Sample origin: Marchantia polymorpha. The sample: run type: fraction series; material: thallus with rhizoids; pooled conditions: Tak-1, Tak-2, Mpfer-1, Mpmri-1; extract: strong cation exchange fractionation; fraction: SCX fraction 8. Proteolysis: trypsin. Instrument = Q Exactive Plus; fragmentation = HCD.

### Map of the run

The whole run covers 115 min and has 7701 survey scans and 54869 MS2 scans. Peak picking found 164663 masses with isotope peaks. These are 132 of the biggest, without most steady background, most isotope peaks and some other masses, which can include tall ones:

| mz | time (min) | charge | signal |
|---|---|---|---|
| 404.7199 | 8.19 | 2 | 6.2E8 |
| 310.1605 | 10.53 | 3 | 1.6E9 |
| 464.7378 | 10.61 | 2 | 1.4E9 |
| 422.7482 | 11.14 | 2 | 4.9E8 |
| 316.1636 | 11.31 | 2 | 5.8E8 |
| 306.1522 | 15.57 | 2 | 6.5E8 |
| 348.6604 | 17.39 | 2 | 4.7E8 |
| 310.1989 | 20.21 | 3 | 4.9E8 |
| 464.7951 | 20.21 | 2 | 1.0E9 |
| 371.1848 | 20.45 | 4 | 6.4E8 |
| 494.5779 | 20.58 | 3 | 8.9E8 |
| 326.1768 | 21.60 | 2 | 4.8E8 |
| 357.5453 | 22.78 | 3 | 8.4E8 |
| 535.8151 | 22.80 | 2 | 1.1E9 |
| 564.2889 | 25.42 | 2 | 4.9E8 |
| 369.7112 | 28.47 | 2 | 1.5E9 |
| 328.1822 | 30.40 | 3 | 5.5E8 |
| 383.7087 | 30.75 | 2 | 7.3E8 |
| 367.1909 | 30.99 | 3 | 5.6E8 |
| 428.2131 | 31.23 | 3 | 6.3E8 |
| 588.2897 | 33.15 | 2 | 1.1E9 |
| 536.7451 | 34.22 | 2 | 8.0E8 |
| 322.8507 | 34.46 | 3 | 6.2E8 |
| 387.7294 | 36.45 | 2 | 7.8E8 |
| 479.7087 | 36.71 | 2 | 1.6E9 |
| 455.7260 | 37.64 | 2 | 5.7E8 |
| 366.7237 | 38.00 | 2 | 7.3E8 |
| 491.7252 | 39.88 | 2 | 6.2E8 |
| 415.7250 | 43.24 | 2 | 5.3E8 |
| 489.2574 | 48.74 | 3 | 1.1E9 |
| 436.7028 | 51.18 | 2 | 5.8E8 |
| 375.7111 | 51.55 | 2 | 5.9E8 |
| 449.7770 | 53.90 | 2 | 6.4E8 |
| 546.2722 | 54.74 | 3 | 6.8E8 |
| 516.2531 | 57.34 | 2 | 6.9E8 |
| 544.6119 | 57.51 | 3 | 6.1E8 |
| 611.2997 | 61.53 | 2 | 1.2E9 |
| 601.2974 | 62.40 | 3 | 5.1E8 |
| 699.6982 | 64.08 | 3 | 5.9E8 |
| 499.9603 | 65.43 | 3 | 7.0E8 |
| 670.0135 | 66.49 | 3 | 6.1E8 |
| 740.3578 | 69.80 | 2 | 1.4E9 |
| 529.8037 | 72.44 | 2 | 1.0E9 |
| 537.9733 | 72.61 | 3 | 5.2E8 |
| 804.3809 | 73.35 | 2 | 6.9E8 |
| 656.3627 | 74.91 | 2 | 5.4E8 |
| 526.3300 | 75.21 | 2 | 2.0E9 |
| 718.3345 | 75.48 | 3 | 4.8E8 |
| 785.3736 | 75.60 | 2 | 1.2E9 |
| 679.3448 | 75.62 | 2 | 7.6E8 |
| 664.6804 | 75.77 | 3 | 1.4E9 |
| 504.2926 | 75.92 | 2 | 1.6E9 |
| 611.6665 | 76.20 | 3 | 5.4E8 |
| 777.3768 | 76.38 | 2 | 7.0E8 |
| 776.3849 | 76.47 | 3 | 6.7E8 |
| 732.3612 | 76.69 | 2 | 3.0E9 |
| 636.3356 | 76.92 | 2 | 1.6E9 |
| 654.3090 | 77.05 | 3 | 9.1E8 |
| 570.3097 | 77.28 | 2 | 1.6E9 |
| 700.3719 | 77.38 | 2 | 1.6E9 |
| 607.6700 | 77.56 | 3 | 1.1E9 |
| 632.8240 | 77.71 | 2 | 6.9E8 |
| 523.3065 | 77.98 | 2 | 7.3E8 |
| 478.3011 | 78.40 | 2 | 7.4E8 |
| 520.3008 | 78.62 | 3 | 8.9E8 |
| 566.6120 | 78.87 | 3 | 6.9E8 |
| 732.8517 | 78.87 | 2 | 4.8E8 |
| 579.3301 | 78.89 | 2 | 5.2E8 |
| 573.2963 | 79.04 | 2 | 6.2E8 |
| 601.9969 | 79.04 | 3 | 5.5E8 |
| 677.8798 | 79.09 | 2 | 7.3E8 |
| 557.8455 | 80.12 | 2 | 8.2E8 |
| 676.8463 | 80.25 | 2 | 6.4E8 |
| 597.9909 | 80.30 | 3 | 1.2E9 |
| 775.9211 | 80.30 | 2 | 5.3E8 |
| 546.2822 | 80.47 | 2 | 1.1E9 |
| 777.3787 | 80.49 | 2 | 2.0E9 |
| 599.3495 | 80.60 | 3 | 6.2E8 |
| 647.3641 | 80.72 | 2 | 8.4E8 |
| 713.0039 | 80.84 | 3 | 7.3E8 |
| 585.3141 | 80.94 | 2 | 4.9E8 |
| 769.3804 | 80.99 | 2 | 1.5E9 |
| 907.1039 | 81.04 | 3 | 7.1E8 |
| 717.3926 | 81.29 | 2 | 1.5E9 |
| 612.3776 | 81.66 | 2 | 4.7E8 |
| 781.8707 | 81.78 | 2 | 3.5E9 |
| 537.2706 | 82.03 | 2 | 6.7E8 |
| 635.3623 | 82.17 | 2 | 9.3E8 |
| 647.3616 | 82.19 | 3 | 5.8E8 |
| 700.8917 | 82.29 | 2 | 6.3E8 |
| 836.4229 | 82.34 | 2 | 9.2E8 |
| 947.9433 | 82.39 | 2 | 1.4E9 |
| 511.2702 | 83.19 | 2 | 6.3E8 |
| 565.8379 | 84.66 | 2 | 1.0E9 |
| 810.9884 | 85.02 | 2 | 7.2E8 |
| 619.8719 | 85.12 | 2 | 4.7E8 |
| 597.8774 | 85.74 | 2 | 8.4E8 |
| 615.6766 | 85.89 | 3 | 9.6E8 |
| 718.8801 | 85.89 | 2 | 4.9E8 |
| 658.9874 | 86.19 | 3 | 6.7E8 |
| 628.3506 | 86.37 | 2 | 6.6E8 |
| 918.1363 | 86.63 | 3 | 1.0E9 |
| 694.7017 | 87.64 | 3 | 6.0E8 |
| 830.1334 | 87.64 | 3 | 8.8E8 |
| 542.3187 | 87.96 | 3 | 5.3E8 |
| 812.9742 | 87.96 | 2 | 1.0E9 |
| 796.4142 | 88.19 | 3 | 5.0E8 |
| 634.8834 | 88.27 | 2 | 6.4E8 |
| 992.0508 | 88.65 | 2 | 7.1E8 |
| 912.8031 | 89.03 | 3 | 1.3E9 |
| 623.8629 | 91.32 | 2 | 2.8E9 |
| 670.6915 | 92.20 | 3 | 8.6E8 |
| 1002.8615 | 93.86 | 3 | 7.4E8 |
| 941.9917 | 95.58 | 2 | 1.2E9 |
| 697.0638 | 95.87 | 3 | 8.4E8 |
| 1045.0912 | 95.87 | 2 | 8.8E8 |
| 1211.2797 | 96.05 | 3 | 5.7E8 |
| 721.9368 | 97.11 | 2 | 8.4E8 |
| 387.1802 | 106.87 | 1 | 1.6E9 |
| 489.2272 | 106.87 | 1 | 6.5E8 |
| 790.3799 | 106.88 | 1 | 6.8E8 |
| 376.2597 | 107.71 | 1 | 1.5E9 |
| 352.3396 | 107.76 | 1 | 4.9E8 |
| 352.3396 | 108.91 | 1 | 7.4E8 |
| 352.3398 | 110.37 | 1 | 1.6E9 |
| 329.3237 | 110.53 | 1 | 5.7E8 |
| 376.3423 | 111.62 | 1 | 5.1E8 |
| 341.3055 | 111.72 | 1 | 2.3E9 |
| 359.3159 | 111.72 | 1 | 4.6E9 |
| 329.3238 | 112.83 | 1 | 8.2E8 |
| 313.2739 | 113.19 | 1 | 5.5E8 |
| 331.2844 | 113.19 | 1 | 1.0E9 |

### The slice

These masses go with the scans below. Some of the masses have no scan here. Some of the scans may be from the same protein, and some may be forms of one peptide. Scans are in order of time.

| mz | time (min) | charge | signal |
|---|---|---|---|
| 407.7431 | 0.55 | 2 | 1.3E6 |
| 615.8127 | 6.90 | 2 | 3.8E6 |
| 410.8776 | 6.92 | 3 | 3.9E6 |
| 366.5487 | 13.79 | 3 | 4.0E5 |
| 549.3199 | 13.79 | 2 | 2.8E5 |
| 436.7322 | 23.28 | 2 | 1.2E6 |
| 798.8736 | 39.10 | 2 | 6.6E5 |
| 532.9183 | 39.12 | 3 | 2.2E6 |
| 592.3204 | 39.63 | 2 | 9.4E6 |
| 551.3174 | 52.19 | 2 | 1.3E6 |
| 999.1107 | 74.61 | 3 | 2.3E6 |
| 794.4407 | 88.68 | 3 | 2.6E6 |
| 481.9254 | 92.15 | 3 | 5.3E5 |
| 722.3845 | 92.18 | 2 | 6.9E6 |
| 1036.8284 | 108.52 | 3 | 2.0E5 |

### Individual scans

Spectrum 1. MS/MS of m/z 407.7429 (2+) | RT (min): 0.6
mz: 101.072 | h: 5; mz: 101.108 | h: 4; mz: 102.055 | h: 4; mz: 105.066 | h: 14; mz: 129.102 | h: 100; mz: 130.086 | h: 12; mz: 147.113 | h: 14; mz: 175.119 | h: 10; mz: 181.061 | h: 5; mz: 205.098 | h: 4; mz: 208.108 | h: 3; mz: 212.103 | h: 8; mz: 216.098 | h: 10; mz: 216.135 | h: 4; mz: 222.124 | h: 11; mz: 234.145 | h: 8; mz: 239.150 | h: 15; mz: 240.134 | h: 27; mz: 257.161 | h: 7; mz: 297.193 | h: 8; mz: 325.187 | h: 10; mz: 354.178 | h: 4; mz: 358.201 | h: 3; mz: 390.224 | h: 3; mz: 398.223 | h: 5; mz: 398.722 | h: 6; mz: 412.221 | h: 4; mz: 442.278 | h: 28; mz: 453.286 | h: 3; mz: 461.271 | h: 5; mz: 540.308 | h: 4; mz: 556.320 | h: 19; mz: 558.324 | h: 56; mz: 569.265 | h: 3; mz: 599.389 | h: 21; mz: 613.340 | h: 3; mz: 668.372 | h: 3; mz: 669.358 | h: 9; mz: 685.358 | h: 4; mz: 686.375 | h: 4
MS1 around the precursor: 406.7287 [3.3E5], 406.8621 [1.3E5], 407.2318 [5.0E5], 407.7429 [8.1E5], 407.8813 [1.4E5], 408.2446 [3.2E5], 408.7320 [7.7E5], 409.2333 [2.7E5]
What each peak is: 147.113 (y1 +K) | 234.145 (y2 +S) | 461.271 (y5 +GGL) | 558.324 (y6 +P) | 257.161 (b2 +KQ) | 668.372 (b7) | 129.102 (y1-H2O) | 130.086 (y1-NH3) | 216.135 (y2-H2O) | 540.308 (y6-H2O) | 669.358 (y7-NH3) | 239.150 (b2-H2O) | 240.134 (b2-NH3) | 101.108 (a1) | 212.103 (int PGG) | 325.187 (int PGGL) | 412.221 (int PGGLS) | 101.072 (imm. Q)
Peptide call: KQPGGLSK
Match probability: 99%
Other contenders: none in contention

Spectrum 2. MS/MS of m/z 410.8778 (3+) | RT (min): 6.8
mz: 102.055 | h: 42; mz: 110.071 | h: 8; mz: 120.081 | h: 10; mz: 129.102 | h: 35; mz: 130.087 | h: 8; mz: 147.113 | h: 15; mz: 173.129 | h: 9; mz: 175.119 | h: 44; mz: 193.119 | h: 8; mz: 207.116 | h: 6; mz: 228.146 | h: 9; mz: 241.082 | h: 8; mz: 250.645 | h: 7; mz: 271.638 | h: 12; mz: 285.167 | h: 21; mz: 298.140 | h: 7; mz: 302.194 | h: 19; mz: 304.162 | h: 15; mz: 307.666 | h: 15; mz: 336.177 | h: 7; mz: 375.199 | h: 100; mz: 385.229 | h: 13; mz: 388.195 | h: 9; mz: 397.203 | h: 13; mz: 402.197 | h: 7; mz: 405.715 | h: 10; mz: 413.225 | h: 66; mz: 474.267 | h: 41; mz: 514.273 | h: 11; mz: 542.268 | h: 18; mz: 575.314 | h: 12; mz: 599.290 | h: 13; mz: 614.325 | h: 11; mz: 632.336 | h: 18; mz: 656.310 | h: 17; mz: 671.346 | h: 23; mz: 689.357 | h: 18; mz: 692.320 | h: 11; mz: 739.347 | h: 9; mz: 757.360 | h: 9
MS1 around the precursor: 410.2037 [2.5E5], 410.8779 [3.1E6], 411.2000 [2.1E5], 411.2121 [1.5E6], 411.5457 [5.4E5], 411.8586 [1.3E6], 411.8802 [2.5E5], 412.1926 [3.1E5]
What each peak is: 175.119 (y1 +R) | 304.162 (y2 +E) | 375.199 (y3 +A) | 474.267 (y4 +V) | 575.314 (y5 +T) | 632.336 (y6 +G) | 689.357 (y7 +G) | 228.146 (b2 +RA) | 285.167 (b3 +G) | 413.225 (b4 +Q) | 207.116 (b4(2+)) | 542.268 (b5 +E) | 271.638 (b5(2+)) | 599.290 (b6 +G) | 656.310 (b7 +G) | 757.360 (b8 +T) | 614.325 (y6-H2O) | 307.666 (y6-H2O(2+)) | 671.346 (y7-H2O) | 336.177 (y7-H2O(2+)) | 739.347 (b8-H2O) | 385.229 (a4) | 514.273 (a5) | 102.055 (imm. E)
Peptide call: RAGQEGGTVAER
Match probability: 99%
Other contenders: none in contention

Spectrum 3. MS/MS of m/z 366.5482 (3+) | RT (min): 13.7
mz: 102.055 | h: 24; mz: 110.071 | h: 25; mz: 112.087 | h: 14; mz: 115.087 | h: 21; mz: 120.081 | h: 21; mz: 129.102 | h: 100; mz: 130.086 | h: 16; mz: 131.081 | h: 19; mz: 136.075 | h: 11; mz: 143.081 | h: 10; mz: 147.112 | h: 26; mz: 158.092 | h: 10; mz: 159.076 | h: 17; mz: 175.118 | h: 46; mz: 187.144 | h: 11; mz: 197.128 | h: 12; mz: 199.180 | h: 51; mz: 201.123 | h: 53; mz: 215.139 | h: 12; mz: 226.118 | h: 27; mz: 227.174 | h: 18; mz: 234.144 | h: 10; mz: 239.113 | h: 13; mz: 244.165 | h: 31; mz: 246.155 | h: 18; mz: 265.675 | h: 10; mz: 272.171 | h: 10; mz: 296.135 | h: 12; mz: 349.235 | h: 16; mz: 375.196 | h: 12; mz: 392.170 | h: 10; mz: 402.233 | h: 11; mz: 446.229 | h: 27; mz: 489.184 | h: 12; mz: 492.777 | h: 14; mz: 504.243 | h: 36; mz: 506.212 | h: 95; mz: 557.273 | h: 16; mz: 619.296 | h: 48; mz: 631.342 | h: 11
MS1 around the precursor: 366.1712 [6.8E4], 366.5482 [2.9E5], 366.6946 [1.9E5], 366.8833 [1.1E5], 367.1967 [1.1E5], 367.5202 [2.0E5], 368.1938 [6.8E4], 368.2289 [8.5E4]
What each peak is: 147.112 (y1 +K) | 244.165 (y2 +P) | 402.233 (y4 +AS) | 631.342 (y7 +ASA) | 492.777 (y10(2+) +KPQ) | 129.102 (y1-H2O) | 130.086 (y1-NH3)
Peptide call: LKPQASAASPK
Match probability: 90%
Other contenders: none in contention

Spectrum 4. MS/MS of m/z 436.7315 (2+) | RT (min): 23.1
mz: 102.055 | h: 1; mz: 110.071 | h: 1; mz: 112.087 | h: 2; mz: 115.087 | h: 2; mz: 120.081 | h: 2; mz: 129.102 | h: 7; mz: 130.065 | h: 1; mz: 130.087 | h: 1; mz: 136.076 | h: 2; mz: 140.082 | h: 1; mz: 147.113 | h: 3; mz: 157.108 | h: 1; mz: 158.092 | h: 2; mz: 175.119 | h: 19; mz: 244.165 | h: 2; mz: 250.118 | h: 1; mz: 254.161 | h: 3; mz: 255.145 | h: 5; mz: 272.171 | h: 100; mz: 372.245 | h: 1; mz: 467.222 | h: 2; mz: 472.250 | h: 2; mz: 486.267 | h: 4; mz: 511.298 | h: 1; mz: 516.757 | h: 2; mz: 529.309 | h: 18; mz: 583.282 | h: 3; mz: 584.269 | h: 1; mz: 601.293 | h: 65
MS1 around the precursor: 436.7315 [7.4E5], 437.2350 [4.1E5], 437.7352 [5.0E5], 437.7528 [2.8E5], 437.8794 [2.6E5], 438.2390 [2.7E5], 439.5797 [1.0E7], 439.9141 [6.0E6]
What each peak is: none
Peptide call: no peptide assigned

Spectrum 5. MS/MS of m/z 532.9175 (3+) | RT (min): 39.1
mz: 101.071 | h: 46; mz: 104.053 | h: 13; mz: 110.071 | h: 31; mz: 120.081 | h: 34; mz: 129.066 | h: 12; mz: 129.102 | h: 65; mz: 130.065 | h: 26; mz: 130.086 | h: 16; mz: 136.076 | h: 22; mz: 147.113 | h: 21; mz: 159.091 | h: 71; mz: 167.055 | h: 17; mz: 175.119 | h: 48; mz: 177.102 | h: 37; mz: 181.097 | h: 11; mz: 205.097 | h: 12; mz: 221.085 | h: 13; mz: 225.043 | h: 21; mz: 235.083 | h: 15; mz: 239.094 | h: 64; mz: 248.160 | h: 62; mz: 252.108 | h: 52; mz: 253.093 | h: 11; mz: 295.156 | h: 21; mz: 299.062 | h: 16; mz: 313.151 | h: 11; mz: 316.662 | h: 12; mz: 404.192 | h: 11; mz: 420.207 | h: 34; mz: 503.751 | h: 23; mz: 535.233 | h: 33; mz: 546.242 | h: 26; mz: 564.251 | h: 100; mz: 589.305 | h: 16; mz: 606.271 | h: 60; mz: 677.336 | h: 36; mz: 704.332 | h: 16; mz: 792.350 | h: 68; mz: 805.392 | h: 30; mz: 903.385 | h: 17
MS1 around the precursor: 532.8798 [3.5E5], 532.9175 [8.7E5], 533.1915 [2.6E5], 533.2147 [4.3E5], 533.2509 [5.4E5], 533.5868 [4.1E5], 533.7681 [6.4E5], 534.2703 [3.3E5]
What each peak is: 147.113 (y1 +K) | 248.160 (y2 +T) | 420.207 (y4 +GD) | 535.233 (y5 +D) | 606.271 (y6 +A) | 792.350 (y7 +W) | 252.108 (b2 +NH) | 564.251 (b5 +PTN) | 677.336 (b6 +I) | 805.392 (b7 +Q) | 129.102 (y1-H2O) | 130.086 (y1-NH3) | 903.385 (y8-NH3) | 235.083 (b2-NH3) | 546.242 (b5-H2O) | 313.151 (int PTN) | 101.071 (imm. Q) | 110.071 (imm. H) | 159.091 (imm. W)
Peptide call: NHPTNIQWADGDTK
Match probability: 99%
Other contenders: none in contention

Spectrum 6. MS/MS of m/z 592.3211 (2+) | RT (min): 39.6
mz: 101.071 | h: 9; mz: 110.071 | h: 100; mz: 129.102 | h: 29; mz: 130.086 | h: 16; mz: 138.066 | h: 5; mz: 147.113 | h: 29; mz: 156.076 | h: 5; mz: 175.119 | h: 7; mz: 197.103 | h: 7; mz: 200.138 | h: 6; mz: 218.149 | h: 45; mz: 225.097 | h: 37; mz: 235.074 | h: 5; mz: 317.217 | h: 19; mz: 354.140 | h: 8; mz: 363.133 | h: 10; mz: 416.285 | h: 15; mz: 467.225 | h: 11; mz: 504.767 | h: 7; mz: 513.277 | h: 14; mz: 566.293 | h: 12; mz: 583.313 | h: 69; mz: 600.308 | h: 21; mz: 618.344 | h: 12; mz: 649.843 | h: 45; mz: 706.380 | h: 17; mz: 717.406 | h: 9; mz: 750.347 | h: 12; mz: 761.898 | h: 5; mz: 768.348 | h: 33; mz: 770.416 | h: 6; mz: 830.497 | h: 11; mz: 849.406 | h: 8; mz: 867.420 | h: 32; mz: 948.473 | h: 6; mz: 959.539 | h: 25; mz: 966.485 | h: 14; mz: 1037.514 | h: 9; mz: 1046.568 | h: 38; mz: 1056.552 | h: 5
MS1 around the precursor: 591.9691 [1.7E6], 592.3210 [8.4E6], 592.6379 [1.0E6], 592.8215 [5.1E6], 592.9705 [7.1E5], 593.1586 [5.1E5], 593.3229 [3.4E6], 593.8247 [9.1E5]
What each peak is: 147.113 (y1 +K) | 218.149 (y2 +A) | 317.217 (y3 +V) | 416.285 (y4 +V) | 618.344 (y6 +SD) | 717.406 (y7 +V) | 830.497 (y8 +L) | 959.539 (y9 +E) | 1046.568 (y10 +S) | 225.097 (b2 +HS) | 354.140 (b3 +E) | 467.225 (b4 +L) | 566.293 (b5 +V) | 768.348 (b7 +SD) | 867.420 (b8 +V) | 966.485 (b9 +V) | 1037.514 (b10 +A) | 129.102 (y1-H2O) | 130.086 (y1-NH3) | 200.138 (y2-H2O) | 750.347 (b7-H2O) | 849.406 (b8-H2O) | 948.473 (b9-H2O) | 197.103 (a2) | 583.313 (precursor-H2O(2+)) | 110.071 (imm. H)
Peptide call: HSELVSDVVAK
Match probability: 99%
Other contenders: none in contention

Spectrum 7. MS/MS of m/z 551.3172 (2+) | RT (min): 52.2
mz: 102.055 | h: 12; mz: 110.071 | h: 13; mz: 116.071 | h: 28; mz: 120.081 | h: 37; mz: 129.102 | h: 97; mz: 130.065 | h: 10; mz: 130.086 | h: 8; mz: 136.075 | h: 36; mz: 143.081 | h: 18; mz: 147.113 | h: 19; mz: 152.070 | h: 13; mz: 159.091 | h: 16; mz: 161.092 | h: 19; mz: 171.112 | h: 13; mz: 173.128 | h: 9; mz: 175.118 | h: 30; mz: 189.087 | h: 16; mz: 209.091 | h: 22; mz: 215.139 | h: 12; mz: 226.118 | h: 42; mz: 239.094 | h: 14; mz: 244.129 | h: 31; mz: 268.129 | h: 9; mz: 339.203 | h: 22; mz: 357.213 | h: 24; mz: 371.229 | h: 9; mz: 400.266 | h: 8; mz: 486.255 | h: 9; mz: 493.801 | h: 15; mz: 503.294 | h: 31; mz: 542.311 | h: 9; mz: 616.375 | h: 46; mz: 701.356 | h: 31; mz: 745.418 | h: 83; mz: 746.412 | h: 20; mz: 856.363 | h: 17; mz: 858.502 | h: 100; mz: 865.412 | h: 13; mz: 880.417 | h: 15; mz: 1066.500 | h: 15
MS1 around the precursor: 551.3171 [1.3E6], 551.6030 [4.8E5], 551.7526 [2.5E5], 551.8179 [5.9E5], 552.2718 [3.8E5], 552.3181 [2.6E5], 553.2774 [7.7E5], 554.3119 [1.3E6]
What each peak is: 175.118 (y1 +R) | 503.294 (y4 +SLQ) | 616.375 (y5 +L) | 745.418 (y6 +E) | 858.502 (y7 +L) | 493.801 (y8(2+) +K) | 244.129 (b2 +DK) | 357.213 (b3 +L) | 486.255 (b4 +E) | 226.118 (b2-H2O) | 339.203 (b3-H2O) | 542.311 (precursor-H2O(2+)) | 371.229 (int KLE) | 102.055 (imm. E)
Peptide call: DKLELSLQR
Match probability: 99%
Other contenders: none in contention

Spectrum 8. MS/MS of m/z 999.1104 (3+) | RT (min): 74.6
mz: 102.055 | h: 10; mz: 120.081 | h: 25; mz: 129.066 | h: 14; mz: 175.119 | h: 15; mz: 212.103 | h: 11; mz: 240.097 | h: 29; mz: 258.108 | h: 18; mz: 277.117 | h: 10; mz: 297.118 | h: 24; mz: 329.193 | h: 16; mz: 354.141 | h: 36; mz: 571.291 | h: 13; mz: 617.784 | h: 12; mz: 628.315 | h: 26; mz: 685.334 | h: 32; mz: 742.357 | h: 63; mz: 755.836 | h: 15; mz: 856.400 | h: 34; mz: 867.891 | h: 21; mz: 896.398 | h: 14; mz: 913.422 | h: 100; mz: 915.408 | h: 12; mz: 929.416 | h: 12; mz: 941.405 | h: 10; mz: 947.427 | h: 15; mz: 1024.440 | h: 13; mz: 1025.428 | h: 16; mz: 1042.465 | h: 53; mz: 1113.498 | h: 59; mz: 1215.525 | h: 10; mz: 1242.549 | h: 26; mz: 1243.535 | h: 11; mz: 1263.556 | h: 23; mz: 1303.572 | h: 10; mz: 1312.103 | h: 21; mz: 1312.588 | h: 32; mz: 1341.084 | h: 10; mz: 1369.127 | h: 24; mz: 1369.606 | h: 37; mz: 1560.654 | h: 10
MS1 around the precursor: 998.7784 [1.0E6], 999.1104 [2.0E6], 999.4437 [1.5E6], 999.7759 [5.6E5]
What each peak is: 175.119 (y1 +R) | 329.193 (y3 +GP) | 571.291 (y7) | 628.315 (y8 +G) | 685.334 (y9 +G) | 742.357 (y10 +G) | 856.400 (y11 +N) | 913.422 (y12 +G) | 1042.465 (y13 +E) | 1113.498 (y14 +A) | 1242.549 (y15 +E) | 1024.440 (y23(2+)) | 1263.556 (y27(2+)) | 258.108 (b2 +EQ) | 947.427 (b9) | 941.405 (b18(2+)) | 896.398 (y12-NH3) | 1025.428 (y13-NH3) | 1303.572 (y28-NH3(2+)) | 240.097 (b2-H2O) | 297.118 (b3-H2O) | 354.141 (b4-H2O) | 929.416 (b9-H2O) | 867.891 (b17-H2O(2+)) | 102.055 (a1) | 129.066 (int GA) | 212.103 (int GGP) | 277.117 (int FE) | 120.081 (imm. F)
Peptide call: EQGGPPPFHPGAFDGNFEAEGNGGGGGGAGPR via the M+1 peak
Match probability: 98%
Other contenders: none in contention

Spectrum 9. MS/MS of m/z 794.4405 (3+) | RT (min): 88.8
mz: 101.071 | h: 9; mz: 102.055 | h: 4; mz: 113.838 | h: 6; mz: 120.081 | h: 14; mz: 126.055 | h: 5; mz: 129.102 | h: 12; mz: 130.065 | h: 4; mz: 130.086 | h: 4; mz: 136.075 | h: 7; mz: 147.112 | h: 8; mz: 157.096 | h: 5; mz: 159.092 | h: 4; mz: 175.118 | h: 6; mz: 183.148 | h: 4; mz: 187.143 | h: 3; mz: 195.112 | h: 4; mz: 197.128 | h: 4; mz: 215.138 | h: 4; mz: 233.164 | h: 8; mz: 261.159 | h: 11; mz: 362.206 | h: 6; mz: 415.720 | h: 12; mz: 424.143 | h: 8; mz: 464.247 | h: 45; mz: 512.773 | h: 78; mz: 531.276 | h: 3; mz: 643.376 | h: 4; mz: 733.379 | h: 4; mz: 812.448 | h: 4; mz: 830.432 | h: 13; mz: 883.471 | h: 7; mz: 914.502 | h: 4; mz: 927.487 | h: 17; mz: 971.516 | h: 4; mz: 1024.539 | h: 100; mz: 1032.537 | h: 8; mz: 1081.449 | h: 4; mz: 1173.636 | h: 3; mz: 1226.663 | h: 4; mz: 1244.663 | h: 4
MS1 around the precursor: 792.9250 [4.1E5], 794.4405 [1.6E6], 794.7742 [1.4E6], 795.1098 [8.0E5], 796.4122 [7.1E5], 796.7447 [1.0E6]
What each peak is: 175.118 (y1 +R) | 733.379 (y7) | 830.432 (y8 +P) | 415.720 (y8(2+)) | 927.487 (y9 +P) | 464.247 (y9(2+)) | 1024.539 (y10 +P) | 512.773 (y10(2+)) | 261.159 (b2 +LF) | 362.206 (b3 +T) | 643.376 (b6 +PAI) | 1173.636 (b12) | 914.502 (b9-H2O) | 971.516 (b10-H2O) | 1226.663 (b13-H2O) | 233.164 (a2) | 187.143 (int IT-CO) | 195.112 (int PP) | 197.128 (int IT-H2O) | 215.138 (int IT) | 120.081 (imm. F)
Peptide call: LFTPAITTSGLAAIPPPSSSSLPR
Match probability: 90%
Other contenders: none in contention

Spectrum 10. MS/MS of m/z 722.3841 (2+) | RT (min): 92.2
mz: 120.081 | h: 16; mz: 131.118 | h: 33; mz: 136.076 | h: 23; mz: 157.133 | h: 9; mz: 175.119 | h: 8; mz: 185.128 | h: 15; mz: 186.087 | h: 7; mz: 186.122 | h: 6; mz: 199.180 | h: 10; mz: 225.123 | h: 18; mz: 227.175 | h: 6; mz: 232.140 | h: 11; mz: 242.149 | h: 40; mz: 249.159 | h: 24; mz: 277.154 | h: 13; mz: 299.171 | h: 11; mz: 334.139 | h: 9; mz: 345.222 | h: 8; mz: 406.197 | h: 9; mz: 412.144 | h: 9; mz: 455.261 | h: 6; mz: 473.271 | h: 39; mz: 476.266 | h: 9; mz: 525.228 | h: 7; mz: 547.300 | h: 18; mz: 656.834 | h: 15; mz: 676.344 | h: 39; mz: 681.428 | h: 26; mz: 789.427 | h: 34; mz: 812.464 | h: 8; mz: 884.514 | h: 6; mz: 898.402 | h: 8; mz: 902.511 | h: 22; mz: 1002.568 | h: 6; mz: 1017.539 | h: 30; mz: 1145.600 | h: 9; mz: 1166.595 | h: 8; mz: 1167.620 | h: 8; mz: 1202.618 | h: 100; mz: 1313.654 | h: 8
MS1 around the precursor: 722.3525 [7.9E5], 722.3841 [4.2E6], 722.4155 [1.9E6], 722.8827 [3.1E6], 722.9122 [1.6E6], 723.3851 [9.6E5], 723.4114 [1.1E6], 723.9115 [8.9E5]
What each peak is: 175.119 (y1 +R) | 232.140 (y2 +G) | 345.222 (y3 +L) | 476.266 (y4 +M) | 547.300 (y5 +A) | 676.344 (y6 +E) | 789.427 (y7 +I) | 902.511 (y8 +L) | 1017.539 (y9 +D) | 1145.600 (y10 +Q) | 1202.618 (y11 +G) | 242.149 (b2 +LQ) | 299.171 (b3 +G) | 1313.654 (y12-NH3) | 656.834 (y12-H2O(2+)) | 225.123 (b2-NH3) | 525.228 (b5-NH3) | 186.087 (int QG) | 199.180 (int LI-CO) | 227.175 (int LI)
Peptide call: LQGQDLIEAMLGR
Match probability: 99%
Other contenders: none in contention

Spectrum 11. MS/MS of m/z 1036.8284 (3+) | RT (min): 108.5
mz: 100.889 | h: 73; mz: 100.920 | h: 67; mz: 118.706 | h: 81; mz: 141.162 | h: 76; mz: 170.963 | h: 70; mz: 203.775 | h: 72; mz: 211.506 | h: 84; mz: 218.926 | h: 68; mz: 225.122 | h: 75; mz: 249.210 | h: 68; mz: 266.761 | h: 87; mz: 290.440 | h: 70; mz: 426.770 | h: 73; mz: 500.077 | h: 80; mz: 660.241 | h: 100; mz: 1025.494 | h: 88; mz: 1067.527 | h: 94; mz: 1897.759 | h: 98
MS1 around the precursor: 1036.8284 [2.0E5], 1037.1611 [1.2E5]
What each peak is: none
Peptide call: SVPVTTTGC[Carbamidomethyl]AQDFDSKAAVN[Deamidated]TSGPAPEGSKK
Match probability: 25%
Other contenders: SVPVTTTGC[Carbamidomethyl]AQDFDSKAAVNTSGPAPEGSKK via the M+1 peak 10%; SVPVTTTGC[Carbamidomethyl]AQ[Deamidated]DFDSKAAVNTSGPAPEGSKK 5%

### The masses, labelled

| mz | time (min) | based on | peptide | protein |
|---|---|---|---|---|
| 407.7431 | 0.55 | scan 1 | KQPGGLSK | C2H2-type domain-containing protein (A0A176W536) |
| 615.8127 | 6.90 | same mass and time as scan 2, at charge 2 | RAGQEGGTVAER | C2H2-type domain-containing protein (A0A176W536) |
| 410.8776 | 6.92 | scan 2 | RAGQEGGTVAER | C2H2-type domain-containing protein (A0A176W536) |
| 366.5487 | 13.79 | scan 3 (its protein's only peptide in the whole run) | LKPQASAASPK | Uncharacterized protein (A0A176WMH4) (rests on one peptide) |
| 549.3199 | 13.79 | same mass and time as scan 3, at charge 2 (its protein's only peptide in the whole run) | LKPQASAASPK | Uncharacterized protein (A0A176WMH4) (rests on one peptide) |
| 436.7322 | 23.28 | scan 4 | unlabelled | - |
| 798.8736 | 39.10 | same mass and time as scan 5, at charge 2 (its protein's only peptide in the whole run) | NHPTNIQWADGDTK | AP-5 complex subunit zeta-1 (A0A176WIW2) (rests on one peptide) |
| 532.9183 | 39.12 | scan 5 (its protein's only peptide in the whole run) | NHPTNIQWADGDTK | AP-5 complex subunit zeta-1 (A0A176WIW2) (rests on one peptide) |
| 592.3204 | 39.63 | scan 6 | HSELVSDVVAK | C2H2-type domain-containing protein (A0A176W536) |
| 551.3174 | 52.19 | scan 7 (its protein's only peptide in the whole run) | DKLELSLQR | Myb-like domain-containing protein (A0A176VYY8) (rests on one peptide) |
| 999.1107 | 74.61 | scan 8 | EQGGPPPFHPGAFDGNFEAEGNGGGGGGAGPR via the M+1 peak | C2H2-type domain-containing protein (A0A176W536) |
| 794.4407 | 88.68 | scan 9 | LFTPAITTSGLAAIPPPSSSSLPR | LAA1-like C-terminal TPR repeats domain-containing protein (A0AAF6BC48) |
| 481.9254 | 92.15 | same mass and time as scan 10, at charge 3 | LQGQDLIEAMLGR | C2H2-type domain-containing protein (A0A176W536) |
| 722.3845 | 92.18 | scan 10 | LQGQDLIEAMLGR | C2H2-type domain-containing protein (A0A176W536) |
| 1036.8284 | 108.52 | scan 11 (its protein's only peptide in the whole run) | SVPVTTTGC[Carbamidomethyl]AQDFDSKAAVN[Deamidated]TSGPAPEGSKK (only a guess) | Histone-lysine N-methyltransferase (A0A176W7U9), if the peptide is right (rests on one peptide) |

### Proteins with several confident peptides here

- Scans 1, 2, 6, 8 and 10: 5 peptides of C2H2-type domain-containing protein (AXG93_638s1280, A0A176W536). These scans cover residues 65-76, 504-511, 659-671, 723-733 and 926-957 of its 1017 residues.